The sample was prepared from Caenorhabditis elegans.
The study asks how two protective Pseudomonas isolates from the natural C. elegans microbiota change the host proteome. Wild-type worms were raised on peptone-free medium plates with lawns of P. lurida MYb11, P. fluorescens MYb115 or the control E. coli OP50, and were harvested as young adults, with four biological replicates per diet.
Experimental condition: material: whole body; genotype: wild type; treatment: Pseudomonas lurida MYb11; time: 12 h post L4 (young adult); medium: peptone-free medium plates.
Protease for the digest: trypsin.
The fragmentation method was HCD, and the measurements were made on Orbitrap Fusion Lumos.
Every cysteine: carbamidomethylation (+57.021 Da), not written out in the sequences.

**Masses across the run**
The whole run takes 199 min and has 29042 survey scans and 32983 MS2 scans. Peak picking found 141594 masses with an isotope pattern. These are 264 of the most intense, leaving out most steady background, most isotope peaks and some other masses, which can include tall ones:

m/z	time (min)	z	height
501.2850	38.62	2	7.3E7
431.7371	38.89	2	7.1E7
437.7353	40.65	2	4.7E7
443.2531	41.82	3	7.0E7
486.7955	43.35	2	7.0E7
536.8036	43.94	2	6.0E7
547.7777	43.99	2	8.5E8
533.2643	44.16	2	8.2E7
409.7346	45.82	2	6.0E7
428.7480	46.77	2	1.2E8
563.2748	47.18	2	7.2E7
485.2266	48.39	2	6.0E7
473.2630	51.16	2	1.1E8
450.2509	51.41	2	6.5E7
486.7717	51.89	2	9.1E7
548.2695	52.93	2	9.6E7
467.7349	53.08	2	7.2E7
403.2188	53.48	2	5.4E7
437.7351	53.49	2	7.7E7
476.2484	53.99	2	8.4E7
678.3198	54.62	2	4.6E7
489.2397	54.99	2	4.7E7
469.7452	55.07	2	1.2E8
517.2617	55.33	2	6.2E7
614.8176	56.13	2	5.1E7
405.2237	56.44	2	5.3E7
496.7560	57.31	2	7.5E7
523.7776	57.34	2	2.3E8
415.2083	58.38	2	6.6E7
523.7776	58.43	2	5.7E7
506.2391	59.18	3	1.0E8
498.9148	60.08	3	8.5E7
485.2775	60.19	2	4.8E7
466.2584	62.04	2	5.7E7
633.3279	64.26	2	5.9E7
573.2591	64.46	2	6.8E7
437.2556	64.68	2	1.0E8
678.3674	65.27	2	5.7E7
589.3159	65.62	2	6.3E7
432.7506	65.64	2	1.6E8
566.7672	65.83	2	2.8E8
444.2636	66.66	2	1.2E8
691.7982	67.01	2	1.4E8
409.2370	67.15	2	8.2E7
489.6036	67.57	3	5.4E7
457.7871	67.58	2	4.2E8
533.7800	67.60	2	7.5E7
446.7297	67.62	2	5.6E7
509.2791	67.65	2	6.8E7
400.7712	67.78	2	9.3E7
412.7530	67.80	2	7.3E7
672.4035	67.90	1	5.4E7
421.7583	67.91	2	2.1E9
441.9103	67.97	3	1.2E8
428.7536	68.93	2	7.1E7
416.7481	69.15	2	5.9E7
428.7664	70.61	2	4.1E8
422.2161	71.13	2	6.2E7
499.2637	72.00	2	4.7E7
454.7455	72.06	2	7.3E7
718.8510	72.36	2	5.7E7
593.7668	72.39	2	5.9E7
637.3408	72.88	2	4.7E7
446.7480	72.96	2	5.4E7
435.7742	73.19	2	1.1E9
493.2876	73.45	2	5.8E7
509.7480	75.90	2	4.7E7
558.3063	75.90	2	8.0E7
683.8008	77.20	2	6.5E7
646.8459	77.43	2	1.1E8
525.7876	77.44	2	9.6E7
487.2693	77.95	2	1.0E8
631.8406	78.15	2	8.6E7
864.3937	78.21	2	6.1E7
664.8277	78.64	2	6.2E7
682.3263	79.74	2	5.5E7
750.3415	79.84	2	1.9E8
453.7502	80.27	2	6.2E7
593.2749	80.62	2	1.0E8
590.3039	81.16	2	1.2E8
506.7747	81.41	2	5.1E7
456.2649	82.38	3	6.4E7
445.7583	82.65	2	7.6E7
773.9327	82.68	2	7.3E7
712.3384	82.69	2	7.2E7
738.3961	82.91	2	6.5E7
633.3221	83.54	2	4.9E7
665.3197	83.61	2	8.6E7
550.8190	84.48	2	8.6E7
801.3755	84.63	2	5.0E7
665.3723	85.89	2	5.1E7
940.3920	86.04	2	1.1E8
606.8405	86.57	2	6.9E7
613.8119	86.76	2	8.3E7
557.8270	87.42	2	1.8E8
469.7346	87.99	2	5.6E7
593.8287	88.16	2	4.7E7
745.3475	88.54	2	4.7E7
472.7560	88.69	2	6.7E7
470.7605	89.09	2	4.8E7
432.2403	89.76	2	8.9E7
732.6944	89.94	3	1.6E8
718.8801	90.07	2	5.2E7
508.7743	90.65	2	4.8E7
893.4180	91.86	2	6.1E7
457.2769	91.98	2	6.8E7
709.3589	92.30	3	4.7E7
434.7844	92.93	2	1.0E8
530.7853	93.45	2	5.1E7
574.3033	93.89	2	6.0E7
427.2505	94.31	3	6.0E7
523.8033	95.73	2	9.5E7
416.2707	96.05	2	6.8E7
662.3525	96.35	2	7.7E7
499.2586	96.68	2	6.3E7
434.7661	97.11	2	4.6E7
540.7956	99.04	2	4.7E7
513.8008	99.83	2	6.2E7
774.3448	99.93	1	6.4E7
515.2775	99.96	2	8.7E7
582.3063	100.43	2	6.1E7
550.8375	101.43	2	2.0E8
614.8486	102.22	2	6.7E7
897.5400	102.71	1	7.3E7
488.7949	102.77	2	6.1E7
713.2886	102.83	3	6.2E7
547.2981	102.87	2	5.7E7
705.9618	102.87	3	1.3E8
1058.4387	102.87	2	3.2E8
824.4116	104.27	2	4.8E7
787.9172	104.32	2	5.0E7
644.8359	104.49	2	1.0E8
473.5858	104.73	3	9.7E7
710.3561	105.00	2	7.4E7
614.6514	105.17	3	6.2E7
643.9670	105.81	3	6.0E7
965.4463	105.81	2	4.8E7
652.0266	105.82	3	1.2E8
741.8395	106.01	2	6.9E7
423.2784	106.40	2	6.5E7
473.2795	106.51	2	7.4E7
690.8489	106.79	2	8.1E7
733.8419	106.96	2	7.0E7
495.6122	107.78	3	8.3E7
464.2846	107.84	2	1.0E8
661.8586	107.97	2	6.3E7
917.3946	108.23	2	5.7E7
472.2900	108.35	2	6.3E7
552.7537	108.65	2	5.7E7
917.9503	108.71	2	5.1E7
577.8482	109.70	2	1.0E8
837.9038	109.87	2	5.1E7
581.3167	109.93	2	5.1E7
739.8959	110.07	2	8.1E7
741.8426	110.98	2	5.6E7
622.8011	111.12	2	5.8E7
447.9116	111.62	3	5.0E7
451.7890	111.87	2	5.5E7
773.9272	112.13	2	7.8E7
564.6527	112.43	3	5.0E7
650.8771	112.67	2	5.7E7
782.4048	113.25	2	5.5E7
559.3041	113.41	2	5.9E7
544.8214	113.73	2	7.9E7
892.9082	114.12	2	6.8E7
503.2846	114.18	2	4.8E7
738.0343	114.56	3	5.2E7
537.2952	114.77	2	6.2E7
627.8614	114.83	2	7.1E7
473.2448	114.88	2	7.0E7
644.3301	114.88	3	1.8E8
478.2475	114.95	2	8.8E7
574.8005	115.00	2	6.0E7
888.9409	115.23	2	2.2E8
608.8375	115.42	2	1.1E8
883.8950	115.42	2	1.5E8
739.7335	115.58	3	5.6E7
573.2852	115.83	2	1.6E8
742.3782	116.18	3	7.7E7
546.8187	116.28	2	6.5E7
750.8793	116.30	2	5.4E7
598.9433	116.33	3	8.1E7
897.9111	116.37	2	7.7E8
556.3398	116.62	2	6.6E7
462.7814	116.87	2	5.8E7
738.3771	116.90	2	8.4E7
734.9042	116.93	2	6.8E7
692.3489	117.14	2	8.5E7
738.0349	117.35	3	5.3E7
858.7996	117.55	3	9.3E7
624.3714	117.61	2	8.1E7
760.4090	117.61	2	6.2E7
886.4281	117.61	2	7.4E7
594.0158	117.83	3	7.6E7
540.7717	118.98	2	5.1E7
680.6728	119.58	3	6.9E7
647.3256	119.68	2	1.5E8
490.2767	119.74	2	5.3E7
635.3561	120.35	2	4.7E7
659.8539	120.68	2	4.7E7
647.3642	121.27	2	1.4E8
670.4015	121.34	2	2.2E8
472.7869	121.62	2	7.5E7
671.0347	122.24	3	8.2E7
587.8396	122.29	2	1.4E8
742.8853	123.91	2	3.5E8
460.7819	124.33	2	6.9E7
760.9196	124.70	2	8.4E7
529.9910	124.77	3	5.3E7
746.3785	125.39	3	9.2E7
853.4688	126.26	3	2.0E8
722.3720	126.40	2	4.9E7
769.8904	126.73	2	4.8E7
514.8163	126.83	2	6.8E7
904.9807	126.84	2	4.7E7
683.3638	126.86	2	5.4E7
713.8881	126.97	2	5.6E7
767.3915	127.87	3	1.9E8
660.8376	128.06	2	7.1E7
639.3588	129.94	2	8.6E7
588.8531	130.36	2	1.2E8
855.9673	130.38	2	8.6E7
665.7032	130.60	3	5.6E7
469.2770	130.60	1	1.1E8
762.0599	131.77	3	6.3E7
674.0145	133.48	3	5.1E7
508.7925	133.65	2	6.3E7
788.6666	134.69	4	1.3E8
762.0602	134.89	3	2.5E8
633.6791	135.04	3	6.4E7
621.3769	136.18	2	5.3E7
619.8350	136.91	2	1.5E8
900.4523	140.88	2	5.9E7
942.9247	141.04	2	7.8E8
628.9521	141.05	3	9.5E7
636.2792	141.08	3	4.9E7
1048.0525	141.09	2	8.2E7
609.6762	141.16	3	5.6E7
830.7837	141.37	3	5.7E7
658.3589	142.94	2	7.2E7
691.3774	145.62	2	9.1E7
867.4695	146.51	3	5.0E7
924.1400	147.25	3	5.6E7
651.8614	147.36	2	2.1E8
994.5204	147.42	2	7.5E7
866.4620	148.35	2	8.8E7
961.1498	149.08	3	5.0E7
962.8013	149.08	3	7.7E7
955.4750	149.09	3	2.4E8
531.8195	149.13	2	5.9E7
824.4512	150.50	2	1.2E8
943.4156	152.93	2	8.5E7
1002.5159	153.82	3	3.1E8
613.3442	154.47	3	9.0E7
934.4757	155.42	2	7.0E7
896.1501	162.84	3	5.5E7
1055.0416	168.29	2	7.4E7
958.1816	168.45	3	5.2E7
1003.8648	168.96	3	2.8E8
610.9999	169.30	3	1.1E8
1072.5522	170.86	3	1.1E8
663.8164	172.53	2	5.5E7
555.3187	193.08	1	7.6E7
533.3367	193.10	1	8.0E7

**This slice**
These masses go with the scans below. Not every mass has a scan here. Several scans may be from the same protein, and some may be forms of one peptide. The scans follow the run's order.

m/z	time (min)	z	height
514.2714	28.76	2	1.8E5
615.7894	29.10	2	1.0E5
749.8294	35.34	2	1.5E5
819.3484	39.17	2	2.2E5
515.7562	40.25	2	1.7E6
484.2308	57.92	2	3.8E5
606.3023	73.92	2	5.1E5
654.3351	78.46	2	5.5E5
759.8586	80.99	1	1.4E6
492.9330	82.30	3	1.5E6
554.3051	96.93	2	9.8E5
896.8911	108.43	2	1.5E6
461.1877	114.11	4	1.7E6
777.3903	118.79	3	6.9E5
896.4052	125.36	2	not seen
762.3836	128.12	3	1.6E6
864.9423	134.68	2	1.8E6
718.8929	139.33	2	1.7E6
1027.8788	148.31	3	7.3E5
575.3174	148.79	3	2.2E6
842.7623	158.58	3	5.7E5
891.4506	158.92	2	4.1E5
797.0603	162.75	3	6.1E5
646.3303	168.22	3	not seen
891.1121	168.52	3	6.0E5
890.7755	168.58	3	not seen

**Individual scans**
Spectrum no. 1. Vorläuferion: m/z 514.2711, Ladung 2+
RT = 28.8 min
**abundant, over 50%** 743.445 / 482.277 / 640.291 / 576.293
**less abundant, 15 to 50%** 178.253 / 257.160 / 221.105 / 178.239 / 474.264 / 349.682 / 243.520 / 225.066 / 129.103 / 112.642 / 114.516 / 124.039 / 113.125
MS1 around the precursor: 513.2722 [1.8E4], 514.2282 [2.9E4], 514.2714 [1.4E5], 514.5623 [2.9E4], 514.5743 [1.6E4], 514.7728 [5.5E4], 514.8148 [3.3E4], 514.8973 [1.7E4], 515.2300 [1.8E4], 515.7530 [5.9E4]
Shortlist:
1) M[Oxidation]HLNQIQK (prob. 90%)
Peak labels: 129.103 is y1-18, 221.105 is b2-64, 257.160 is y2-18, 576.293 is b5-64, 640.291 is b5, 743.445 is y6

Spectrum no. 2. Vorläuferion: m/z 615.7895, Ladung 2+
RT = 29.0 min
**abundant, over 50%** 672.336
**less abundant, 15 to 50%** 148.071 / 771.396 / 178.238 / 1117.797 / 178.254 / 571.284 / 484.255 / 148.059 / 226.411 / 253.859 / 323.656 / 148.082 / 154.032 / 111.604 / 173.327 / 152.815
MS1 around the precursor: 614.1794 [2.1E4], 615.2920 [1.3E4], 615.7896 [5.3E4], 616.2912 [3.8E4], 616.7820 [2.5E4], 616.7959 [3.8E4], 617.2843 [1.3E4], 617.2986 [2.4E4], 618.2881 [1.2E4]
Shortlist:
1) SGNSNVTSPPDR (prob. 90%)
Peak labels: 484.255 is y4, 571.284 is y5, 672.336 is y6, 771.396 is y7

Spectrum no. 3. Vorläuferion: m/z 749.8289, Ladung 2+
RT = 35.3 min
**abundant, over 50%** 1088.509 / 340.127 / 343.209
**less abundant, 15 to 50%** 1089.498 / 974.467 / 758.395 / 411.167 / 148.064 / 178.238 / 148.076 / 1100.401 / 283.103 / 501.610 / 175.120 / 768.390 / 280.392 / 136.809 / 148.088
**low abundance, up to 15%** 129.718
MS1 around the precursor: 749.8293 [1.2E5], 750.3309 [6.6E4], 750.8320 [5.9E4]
Shortlist:
1) [Gln->pyro-Glu]-QGGGGAGGSEEQSAPAR (prob. 90%)
Peak labels: 175.120 is y1, 283.103 is b4, 340.127 is b5, 343.209 is y3, 411.167 is b6, 758.395 is y7, 974.467 is y9, 1088.509 is y11

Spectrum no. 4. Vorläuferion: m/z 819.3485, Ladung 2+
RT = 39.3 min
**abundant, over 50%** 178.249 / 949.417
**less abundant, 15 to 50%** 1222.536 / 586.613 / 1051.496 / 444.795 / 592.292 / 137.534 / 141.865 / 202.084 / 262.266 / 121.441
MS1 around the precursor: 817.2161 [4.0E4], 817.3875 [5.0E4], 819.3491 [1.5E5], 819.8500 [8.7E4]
Shortlist:
1) SNNTGNTGNADSGSWR (prob. 60%)
2) something else (prob. 40%)
Peak labels: 202.084 is b2, 592.292 is y5, 949.417 is y9

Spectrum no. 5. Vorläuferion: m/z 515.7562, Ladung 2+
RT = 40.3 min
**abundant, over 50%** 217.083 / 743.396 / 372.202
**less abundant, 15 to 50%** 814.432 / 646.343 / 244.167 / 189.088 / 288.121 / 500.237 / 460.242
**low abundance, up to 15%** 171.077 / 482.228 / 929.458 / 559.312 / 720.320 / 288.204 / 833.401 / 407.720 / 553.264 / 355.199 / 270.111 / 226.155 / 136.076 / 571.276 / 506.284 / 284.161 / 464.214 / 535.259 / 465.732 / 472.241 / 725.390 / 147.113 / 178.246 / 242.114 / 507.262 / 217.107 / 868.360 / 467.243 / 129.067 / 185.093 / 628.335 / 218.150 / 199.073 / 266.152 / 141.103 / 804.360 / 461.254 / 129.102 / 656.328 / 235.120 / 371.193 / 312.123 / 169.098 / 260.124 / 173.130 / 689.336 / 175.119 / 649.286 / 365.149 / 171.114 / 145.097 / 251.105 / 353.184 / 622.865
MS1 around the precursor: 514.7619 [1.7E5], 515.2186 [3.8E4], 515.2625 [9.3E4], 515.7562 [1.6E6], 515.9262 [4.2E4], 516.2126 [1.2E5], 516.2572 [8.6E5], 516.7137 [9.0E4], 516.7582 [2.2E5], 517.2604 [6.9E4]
Shortlist:
1) TDAPSVSEPK (prob. 99%)
Peak labels: 129.102 is y1-18, 141.103 is internal AP-28, 147.113 is y1, 169.098 is internal AP, 185.093 is internal PS, 189.088 is a2, 199.073 is b2-18, 217.083 is b2, 226.155 is y2-18, 244.167 is y2, 260.124 is a3, 266.152 is internal PSV-18, 270.111 is b3-18, 284.161 is internal PSV, 288.121 is b3, 355.199 is y3-18, 371.193 is internal PSVS, 372.202 is y7^2, 407.720 is y8^2, 460.242 is y4, 500.237 is internal PSVSE, 553.264 is b6-18, 559.312 is y5, 571.276 is b6, 628.335 is y6-18, 646.343 is y6, 725.390 is y7-18, 743.396 is y7, 814.432 is y8, 929.458 is y9

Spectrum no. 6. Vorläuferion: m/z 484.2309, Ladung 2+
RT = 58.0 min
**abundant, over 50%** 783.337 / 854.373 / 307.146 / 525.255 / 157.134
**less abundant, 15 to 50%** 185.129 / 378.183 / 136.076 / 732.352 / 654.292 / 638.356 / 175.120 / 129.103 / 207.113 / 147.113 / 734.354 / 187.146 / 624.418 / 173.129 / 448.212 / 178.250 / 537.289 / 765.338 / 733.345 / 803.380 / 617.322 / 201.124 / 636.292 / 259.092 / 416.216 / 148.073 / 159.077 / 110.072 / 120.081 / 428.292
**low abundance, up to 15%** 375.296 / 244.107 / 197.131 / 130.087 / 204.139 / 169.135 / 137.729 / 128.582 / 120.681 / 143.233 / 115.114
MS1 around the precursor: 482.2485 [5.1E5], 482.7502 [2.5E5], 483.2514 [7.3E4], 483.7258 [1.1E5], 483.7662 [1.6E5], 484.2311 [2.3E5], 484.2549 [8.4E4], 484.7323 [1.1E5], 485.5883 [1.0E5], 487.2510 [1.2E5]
Shortlist:
1) LAEEFACK (prob. 99%)
Peak labels: 120.081 is immonium F, 129.103 is y1-18, 130.087 is y1-17, 147.113 is y1, 157.134 is a2, 185.129 is b2, 259.092 is internal EE, 307.146 is y2, 378.183 is y3, 525.255 is y4, 636.292 is y5-18, 654.292 is y5, 765.338 is y6-18, 783.337 is y6, 854.373 is y7

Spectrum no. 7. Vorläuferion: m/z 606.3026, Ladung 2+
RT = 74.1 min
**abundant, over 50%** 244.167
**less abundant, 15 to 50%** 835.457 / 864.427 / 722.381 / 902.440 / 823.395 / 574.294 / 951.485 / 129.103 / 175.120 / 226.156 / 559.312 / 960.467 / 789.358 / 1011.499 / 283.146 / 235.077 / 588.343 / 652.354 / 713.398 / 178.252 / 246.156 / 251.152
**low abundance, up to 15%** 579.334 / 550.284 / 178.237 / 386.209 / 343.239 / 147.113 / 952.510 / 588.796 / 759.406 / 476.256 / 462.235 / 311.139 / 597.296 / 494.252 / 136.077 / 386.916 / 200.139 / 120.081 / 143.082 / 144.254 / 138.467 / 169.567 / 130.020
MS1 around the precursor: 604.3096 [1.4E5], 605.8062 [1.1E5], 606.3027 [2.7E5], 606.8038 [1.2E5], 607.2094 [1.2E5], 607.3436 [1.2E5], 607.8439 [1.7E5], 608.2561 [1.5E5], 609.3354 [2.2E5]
Shortlist:
1) AASM[Oxidation]LYSEVPK (prob. 99%)
Peak labels: 129.103 is y1-18, 136.077 is immonium Y, 143.082 is b2, 147.113 is y1, 226.156 is y2-18, 244.167 is y2, 343.239 is y3, 559.312 is y5, 597.296 is p-18^2, 722.381 is y6, 835.457 is y7

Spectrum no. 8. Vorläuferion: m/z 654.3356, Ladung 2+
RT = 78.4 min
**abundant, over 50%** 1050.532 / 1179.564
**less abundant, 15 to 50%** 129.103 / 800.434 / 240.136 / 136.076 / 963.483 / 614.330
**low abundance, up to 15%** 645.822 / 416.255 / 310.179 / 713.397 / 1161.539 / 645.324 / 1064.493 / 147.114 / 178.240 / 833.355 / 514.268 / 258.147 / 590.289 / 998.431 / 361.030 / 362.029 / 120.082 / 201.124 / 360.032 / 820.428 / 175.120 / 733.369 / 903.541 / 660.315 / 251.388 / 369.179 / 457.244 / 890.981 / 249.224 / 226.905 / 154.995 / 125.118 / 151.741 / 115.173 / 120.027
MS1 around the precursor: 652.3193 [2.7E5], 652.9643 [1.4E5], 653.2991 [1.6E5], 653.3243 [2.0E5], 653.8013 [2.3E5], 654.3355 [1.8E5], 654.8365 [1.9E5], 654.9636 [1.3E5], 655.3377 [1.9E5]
Shortlist:
1) KESYSVYIYR (prob. 99%)
Peak labels: 136.076 is immonium Y, 175.120 is y1, 240.136 is b2-18, 258.147 is b2, 590.289 is y9^2, 614.330 is y4, 645.324 is p-18^2, 645.822 is p-17^2, 713.397 is y5, 800.434 is y6, 963.483 is y7, 1050.532 is y8, 1161.539 is y9-18, 1179.564 is y9

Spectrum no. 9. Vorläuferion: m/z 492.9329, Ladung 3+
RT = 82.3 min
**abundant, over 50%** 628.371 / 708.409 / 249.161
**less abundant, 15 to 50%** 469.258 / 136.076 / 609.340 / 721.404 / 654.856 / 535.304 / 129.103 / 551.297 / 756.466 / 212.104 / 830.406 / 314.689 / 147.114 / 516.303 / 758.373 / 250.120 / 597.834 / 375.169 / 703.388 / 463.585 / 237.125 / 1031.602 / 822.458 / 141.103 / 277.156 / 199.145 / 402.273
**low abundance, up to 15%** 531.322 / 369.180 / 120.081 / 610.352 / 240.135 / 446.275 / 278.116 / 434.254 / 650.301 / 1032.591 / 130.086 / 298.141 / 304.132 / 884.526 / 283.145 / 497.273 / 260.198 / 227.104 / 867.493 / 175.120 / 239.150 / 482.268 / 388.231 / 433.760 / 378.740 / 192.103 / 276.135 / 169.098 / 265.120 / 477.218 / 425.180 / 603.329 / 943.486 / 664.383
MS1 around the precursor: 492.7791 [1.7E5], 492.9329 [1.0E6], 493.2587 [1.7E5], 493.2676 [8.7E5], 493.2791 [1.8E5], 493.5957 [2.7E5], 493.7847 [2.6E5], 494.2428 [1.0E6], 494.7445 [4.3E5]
Shortlist:
1) APNYFQKPEAALK (prob. 99%)
Peak labels: 120.081 is immonium F, 129.103 is y1-18, 130.086 is y1-17, 136.076 is immonium Y, 141.103 is a2, 147.114 is y1, 169.098 is b2, 260.198 is y2, 283.145 is b3, 298.141 is internal PEA, 314.689 is y6^2, 369.180 is internal PEAA, 375.169 is internal PNY, 378.740 is y7^2, 402.273 is y4, 433.760 is y8-18^2, 434.254 is y8-17^2, 469.258 is y12^3, 482.268 is internal PEAAL, 516.303 is y9^2, 531.322 is y5, 597.834 is y10^2, 628.371 is y6, 650.301 is internal PNYFQ, 654.856 is y11^2, 703.388 is y12^2, 756.466 is y7, 867.493 is y8-17, 884.526 is y8, 1031.602 is y9

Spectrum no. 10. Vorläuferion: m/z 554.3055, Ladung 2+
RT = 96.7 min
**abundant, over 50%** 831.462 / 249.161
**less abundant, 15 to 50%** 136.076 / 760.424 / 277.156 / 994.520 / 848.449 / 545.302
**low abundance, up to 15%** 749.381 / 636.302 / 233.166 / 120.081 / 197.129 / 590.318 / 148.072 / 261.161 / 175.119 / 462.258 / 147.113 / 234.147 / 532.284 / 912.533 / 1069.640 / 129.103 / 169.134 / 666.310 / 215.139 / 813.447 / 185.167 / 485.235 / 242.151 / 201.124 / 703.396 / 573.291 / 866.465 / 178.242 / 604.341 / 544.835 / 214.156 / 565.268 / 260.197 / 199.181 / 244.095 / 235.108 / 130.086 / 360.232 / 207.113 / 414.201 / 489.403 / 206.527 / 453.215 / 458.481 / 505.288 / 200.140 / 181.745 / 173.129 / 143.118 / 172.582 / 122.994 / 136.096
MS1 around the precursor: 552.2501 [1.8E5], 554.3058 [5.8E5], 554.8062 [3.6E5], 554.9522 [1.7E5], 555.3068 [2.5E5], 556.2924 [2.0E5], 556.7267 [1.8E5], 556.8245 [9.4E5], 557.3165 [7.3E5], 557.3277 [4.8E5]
Shortlist:
1) LYAGLQDLSK (prob. 99%)
Peak labels: 129.103 is y1-18, 130.086 is y1-17, 136.076 is immonium Y, 147.113 is y1, 173.129 is internal LS-28, 201.124 is internal LS, 207.113 is internal YA-28, 214.156 is internal LQ-28, 234.147 is y2, 235.108 is internal YA, 242.151 is internal LQ, 244.095 is internal QD, 249.161 is a2, 277.156 is b2, 414.201 is internal GLQD, 462.258 is y4, 545.302 is p-18^2, 573.291 is y5-17, 590.318 is y5, 703.396 is y6, 760.424 is y7, 813.447 is y8-18, 831.462 is y8, 994.520 is y9

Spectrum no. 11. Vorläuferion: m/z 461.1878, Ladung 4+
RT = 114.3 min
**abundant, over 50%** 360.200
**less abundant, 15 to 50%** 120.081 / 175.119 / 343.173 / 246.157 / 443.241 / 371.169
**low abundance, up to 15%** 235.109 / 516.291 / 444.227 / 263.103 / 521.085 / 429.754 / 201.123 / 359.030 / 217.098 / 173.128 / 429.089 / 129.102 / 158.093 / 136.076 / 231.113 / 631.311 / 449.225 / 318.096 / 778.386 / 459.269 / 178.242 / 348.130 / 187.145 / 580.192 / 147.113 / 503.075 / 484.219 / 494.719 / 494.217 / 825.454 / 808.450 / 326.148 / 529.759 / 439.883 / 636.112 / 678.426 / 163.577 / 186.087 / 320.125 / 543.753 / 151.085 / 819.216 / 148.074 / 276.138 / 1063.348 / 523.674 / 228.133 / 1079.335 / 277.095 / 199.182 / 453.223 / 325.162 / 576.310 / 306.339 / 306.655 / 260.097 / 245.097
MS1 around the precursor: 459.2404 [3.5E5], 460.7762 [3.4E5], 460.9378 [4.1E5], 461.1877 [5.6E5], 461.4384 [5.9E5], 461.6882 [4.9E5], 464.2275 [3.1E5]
Shortlist: none found

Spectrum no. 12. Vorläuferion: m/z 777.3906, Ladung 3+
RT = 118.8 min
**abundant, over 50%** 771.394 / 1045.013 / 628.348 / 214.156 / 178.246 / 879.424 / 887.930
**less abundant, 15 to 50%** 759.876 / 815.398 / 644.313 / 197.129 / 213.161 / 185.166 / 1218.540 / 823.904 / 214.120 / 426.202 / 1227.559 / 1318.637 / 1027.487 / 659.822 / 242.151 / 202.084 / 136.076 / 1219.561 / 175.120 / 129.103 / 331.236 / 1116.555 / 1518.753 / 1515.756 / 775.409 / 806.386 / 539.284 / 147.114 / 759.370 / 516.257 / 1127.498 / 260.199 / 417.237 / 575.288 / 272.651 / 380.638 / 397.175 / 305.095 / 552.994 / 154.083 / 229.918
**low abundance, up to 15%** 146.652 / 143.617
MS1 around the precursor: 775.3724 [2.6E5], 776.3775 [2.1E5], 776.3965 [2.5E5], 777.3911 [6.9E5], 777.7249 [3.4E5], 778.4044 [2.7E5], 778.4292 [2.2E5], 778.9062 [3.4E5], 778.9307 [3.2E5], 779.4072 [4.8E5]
Shortlist:
1) QISNLQQSISDAEQRGEN[Deamidated]ALK (prob. 85%)
2) QISNLQQSISDAEQ[Deamidated]RGENALK (prob. 5%)
The doubt is over which residue is modified.
Peak labels (top candidate): 129.103 is y1-18, 147.114 is y1, 202.084 is internal SN, 214.156 is a2, 242.151 is b2, 260.199 is y2, 331.236 is y3, 426.202 is b4-17, 539.284 is b5-17, 659.822 is y12^2, 759.876 is y14^2, 771.394 is p-18^3, 815.398 is y15-17^2, 823.904 is y15^2, 879.424 is y16-17^2, 887.930 is y16^2, 1027.487 is b19-17^2, 1045.013 is y19^2, 1116.555 is y10, 1318.637 is y12, 1518.753 is y14

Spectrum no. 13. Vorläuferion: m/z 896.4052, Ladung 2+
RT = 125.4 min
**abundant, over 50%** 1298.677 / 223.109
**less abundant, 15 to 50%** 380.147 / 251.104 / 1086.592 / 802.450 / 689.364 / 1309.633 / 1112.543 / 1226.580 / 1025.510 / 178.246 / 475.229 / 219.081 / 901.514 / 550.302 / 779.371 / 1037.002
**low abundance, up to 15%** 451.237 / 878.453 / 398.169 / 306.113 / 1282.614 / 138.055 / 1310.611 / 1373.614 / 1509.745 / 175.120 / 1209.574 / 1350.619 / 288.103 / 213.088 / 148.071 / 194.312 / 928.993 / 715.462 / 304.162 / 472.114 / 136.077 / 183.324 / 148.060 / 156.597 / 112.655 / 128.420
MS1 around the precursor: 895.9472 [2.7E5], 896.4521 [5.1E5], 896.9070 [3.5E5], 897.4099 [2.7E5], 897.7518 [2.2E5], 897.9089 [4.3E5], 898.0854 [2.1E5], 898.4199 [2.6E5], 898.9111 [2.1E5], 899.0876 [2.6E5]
Shortlist:
1) AM[Oxidation]SIM[Oxidation]NSFVNDVFER (prob. 99%)
Peak labels: 175.120 is y1, 219.081 is b2, 288.103 is b3-18, 304.162 is y2, 306.113 is b3, 451.237 is y3, 550.302 is y4, 779.371 is y6, 878.453 is y7, 1025.510 is y8, 1112.543 is y9, 1209.574 is y10-17, 1226.580 is y10, 1309.633 is y11-64, 1373.614 is y11, 1509.745 is y13-64

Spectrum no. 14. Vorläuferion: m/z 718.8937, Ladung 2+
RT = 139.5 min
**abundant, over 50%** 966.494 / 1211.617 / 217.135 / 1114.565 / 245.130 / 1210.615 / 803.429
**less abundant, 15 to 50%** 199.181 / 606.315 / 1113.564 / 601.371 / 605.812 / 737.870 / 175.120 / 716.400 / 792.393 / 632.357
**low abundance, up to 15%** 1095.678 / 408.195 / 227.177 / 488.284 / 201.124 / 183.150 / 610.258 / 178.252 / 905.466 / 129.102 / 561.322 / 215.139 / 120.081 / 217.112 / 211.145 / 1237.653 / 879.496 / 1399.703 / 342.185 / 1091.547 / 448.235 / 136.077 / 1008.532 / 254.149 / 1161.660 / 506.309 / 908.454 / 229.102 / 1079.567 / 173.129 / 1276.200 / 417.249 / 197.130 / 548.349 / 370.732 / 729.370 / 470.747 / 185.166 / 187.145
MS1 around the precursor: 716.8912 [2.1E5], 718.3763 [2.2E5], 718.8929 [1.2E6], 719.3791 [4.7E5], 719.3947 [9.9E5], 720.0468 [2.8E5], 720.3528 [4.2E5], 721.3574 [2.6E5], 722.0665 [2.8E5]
Shortlist:
1) IIPFYSDLALER (prob. 99%)
Peak labels: 120.081 is immonium F, 136.077 is immonium Y, 175.120 is y1, 183.150 is internal IP-28, 199.181 is a2, 211.145 is internal IP, 217.135 is internal PF-28, 227.177 is b2, 245.130 is internal PF, 408.195 is internal PFY, 417.249 is y3, 488.284 is y4, 601.371 is y5, 605.812 is y10^2, 610.258 is internal PFYSD, 716.400 is y6, 803.429 is y7, 966.494 is y8, 1113.564 is y9, 1210.615 is y10

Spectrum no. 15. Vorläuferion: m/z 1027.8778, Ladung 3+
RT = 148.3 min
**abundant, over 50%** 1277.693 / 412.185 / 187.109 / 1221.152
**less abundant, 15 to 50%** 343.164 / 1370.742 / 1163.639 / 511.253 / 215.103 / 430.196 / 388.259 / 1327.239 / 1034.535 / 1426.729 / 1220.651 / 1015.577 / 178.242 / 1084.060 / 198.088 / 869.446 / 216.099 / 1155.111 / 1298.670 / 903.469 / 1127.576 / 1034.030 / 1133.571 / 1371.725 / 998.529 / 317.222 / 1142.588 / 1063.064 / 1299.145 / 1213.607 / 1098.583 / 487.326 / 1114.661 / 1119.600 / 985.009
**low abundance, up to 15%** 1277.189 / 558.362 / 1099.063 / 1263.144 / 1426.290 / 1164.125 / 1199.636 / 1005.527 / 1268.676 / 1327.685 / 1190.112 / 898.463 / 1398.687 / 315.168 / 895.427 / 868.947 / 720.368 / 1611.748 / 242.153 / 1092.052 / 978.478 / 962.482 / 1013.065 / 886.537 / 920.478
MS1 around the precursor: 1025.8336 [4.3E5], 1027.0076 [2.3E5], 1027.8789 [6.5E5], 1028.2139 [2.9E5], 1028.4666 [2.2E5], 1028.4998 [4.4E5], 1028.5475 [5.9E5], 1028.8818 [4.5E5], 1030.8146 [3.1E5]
Shortlist:
1) DVQSVLDTVTRPDHLQYVESLQAVAAVK (prob. 99%)
Peak labels: 187.109 is a2, 198.088 is internal QS-18, 215.103 is b2, 216.099 is internal QS, 242.153 is internal LQ, 315.168 is a3, 317.222 is y3, 343.164 is b3, 388.259 is y4, 412.185 is b4-18, 430.196 is b4, 487.326 is y5, 511.253 is b5-18, 558.362 is y6, 886.537 is y9, 1015.577 is y10, 1034.030 is b18^2, 1034.535 is b18^2 M+1, 1063.064 is y19^2, 1114.661 is y11, 1133.571 is b20-17^2, 1190.112 is b21-17^2, 1220.651 is y22^2, 1221.152 is y22^2 M+1, 1268.676 is y23-17^2, 1277.189 is y23^2, 1277.693 is y12, 1426.729 is b13

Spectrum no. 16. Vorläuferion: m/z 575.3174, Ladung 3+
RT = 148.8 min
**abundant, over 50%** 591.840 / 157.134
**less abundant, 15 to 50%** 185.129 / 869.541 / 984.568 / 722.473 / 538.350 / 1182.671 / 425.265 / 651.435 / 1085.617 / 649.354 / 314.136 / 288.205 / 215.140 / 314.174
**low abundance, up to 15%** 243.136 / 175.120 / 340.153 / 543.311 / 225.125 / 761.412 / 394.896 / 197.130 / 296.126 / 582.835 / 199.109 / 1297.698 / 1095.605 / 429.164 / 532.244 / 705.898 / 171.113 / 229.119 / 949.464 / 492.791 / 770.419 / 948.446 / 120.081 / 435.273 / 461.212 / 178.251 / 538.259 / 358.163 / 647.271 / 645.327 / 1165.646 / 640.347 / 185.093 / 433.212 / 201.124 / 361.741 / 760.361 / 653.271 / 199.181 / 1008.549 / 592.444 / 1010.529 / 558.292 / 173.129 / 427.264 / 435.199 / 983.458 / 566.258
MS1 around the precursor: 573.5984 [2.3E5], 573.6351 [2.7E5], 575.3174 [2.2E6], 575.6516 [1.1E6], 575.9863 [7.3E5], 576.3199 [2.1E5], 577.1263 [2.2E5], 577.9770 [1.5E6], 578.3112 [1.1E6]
Shortlist:
1) ALELDPTDFALLHLR (prob. 99%)
Peak labels: 120.081 is immonium F, 157.134 is a2, 171.113 is internal PT-28, 175.120 is y1, 185.129 is b2, 199.109 is internal PT, 201.124 is internal LD-28, 215.140 is internal LE-28, 225.125 is internal LE-18, 229.119 is internal LD, 243.136 is internal LE, 288.205 is y2, 296.126 is internal DPT-18, 314.136 is internal DPT, 314.174 is b3, 340.153 is internal ELD-18, 358.163 is internal ELD, 361.741 is y6^2, 425.265 is y3, 429.164 is internal DPTD, 435.273 is y7^2, 492.791 is y8^2, 532.244 is internal PTDFA, 538.350 is y4, 543.311 is y9^2, 582.835 is y10-18^2, 591.840 is y10^2, 640.347 is y11-18^2, 645.327 is internal PTDFAL, 649.354 is y11^2, 651.435 is y5, 705.898 is y12^2, 722.473 is y6, 761.412 is y13-18^2, 770.419 is y13^2, 869.541 is y7, 984.568 is y8, 1085.617 is y9, 1165.646 is y10-17, 1182.671 is y10, 1297.698 is y11

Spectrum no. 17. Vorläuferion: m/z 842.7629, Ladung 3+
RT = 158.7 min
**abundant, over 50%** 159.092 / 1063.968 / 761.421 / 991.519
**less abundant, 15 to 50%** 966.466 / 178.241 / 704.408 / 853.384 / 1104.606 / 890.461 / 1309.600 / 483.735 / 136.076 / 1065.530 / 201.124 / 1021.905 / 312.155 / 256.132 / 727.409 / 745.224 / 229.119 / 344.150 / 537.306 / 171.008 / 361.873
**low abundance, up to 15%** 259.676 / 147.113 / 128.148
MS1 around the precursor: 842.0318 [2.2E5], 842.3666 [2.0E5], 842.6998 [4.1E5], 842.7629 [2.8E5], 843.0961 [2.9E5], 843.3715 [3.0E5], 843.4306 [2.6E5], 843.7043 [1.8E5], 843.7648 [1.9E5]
Shortlist:
1) GNHQLSTDLVEDLLTEGPAFELK (prob. 90%)
Peak labels: 147.113 is y1, 201.124 is internal LS, 229.119 is internal DL, 483.735 is b9^2, 704.408 is y6, 761.421 is y7, 853.384 is b8, 890.461 is y8, 966.466 is b9, 991.519 is y9, 1065.530 is b10, 1104.606 is y10, 1309.600 is b12

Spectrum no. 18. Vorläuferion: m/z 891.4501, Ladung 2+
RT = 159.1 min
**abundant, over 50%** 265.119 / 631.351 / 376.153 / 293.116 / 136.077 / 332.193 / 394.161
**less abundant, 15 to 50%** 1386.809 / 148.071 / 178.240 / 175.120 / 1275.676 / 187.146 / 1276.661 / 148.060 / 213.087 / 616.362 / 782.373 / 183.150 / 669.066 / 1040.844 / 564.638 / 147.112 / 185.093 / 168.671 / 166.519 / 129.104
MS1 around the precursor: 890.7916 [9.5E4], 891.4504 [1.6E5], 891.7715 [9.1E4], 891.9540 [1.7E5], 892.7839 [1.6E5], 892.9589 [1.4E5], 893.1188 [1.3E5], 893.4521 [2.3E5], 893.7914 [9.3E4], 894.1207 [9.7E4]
Shortlist:
1) YETLSSDLLEWINAK (prob. 90%)
Peak labels: 129.104 is y1-18, 136.077 is immonium Y, 147.112 is y1, 265.119 is a2, 293.116 is b2, 332.193 is y3, 376.153 is b3-18, 394.161 is b3, 631.351 is y5, 1275.676 is y11

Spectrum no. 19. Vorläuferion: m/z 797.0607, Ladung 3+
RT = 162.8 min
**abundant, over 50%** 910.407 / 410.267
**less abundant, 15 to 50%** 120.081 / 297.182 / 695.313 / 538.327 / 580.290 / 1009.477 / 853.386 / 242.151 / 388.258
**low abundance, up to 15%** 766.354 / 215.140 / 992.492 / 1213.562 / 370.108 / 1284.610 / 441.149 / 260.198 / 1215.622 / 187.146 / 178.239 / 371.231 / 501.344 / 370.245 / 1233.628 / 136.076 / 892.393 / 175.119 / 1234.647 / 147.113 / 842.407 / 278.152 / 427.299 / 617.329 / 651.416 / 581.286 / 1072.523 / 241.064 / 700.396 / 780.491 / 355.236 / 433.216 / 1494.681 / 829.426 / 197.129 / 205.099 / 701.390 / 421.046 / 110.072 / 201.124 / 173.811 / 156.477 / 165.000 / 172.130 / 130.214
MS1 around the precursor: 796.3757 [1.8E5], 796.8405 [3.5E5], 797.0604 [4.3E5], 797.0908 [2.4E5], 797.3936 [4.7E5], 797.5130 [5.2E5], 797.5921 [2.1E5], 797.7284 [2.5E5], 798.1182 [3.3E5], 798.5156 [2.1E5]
Shortlist:
1) LTSLEGVEYLAGFVGSADFSGNR (prob. 99%)
Peak labels: 120.081 is immonium F, 136.076 is immonium Y, 175.119 is y1, 187.146 is a2, 197.129 is b2-18, 201.124 is internal SL, 205.099 is internal GF, 215.140 is b2, 242.151 is internal LAG, 433.216 is y4, 580.290 is y5, 695.313 is y6, 700.396 is b7, 766.354 is y7, 829.426 is b8, 853.386 is y8, 892.393 is y9-18, 910.407 is y9, 992.492 is b9, 1009.477 is y10, 1213.562 is y12, 1215.622 is b12-18, 1233.628 is b12, 1284.610 is y13

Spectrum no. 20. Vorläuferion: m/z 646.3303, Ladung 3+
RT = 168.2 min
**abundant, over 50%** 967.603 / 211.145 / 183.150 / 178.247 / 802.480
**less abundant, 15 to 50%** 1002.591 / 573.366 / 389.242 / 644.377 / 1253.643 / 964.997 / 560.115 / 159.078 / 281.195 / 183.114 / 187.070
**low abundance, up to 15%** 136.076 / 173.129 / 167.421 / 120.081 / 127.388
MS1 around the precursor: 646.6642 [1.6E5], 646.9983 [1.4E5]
Shortlist:
1) GEYDDEILSLTQAILEK (prob. 90%)
Peak labels: 136.076 is immonium Y, 159.078 is a2, 187.070 is b2, 389.242 is y3, 573.366 is y5, 802.480 is y7, 1002.591 is y9

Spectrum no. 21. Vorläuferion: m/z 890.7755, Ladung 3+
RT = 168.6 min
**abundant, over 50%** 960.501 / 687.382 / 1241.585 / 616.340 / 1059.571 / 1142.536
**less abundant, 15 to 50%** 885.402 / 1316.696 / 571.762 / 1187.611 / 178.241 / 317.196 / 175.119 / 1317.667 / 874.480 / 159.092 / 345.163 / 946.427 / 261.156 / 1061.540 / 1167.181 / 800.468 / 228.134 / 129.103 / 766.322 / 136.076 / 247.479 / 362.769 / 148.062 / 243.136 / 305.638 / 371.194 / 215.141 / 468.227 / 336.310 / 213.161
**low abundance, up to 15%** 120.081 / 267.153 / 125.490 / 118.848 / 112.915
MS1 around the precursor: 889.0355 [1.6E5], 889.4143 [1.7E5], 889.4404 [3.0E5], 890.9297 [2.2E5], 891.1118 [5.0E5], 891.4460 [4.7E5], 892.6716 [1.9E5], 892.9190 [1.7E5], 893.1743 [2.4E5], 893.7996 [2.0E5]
Shortlist:
1) SPASLGDEQWAVLEQVCIAALDAAR (prob. 90%)
Peak labels: 159.092 is immonium W, 175.119 is y1, 213.161 is internal VL, 215.141 is internal LE-28, 228.134 is a3, 243.136 is internal LE, 317.196 is y3, 345.163 is internal CIA, 371.194 is internal LEQ, 616.340 is y6, 687.382 is y7, 800.468 is y8, 885.402 is b9, 960.501 is y9, 1059.571 is y10, 1142.536 is b11, 1187.611 is y11, 1241.585 is b12

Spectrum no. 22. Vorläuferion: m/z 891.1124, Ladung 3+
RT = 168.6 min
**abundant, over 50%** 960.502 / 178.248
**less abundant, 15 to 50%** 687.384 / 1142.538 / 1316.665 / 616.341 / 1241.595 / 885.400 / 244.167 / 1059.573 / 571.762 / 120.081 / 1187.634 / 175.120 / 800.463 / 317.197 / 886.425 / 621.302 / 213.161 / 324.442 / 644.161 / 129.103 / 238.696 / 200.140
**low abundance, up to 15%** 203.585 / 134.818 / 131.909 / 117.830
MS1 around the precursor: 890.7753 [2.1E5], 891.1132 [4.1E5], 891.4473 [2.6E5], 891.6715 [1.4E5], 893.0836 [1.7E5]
Shortlist:
1) SPASLGDEQWAVLEQVCIAALDAAR selected as M+1 (prob. 90%)
Peak labels: 175.120 is y1, 213.161 is internal VL, 317.197 is y3, 616.341 is y6, 687.384 is y7, 800.463 is y8, 885.400 is b9, 960.502 is y9, 1059.573 is y10, 1142.538 is b11, 1187.634 is y11, 1241.595 is b12, 1316.665 is y12

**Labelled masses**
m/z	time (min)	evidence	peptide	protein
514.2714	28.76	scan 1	M[Oxidation]HLNQIQK	egl-45
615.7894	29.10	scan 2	SGNSNVTSPPDR	egl-45
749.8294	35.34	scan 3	[Gln->pyro-Glu]-QGGGGAGGSEEQSAPAR	egl-45
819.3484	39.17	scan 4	SNNTGNTGNADSGSWR (uncertain)	egl-45, if the peptide is right
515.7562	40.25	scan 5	TDAPSVSEPK	egl-45
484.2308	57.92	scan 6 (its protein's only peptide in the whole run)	LAEEFACK	gldi-2 (rests on one peptide)
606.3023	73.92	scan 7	AASM[Oxidation]LYSEVPK	rmd-1
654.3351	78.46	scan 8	KESYSVYIYR	his-41 (or a close relative)
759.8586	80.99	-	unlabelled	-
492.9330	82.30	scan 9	APNYFQKPEAALK	egl-45
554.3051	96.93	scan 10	LYAGLQDLSK	unc-70
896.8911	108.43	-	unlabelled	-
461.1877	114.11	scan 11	unlabelled	-
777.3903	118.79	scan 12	QISNLQQSISDAEQRGEN[Deamidated]ALK (site uncertain)	KRT1 of Homo sapiens (or a close relative), a contaminant
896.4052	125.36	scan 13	AM[Oxidation]SIM[Oxidation]NSFVNDVFER	his-41 (or a close relative)
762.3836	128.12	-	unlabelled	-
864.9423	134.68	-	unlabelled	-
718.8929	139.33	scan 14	IIPFYSDLALER	egl-45
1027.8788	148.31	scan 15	DVQSVLDTVTRPDHLQYVESLQAVAAVK	egl-45
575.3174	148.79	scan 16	ALELDPTDFALLHLR	rmd-1
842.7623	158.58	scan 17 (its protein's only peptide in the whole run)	GNHQLSTDLVEDLLTEGPAFELK	drh-3 (rests on one peptide)
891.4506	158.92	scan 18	YETLSSDLLEWINAK	unc-70
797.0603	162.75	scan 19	LTSLEGVEYLAGFVGSADFSGNR	Geranylgeranyl transferase type-2 subunit alpha (Q9TYY0)
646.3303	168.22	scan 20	GEYDDEILSLTQAILEK	Geranylgeranyl transferase type-2 subunit alpha (Q9TYY0)
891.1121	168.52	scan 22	SPASLGDEQWAVLEQVCIAALDAAR selected as M+1	emc-2
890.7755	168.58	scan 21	SPASLGDEQWAVLEQVCIAALDAAR	emc-2

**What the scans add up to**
- Scans 1, 2, 3, 5, 9, 14 and 15: 7 peptides of Eukaryotic translation initiation factor 3 subunit A (egl-45, P34339). These scans cover residues 2-14, 204-211, 416-443, 463-474, 982-991 and 1007-1035 of its 1076 residues. Scan 4 may belong here too.
- Scans 7 and 16: 2 peptides of Regulator of microtubule dynamics protein 1 (rmd-1, P34560). These scans cover residues 114-128 and 145-155 of its 226 residues.
- Scans 8 and 13: 2 peptides of Probable histone H2B 3 (his-41, Q27484). These scans cover residues 32-41 and 56-70 of its 123 residues. Each could also come from a close relative.
- Scans 10 and 18: 2 peptides of Spectrin beta chain (unc-70, E0AHA7). These scans cover residues 362-376 and 1738-1747 of its 2326 residues.
- Scans 19 and 20: 2 peptides of Geranylgeranyl transferase type-2 subunit alpha (CELE_M57.2, Q9TYY0). These scans cover residues 42-58 and 467-489 of its 580 residues.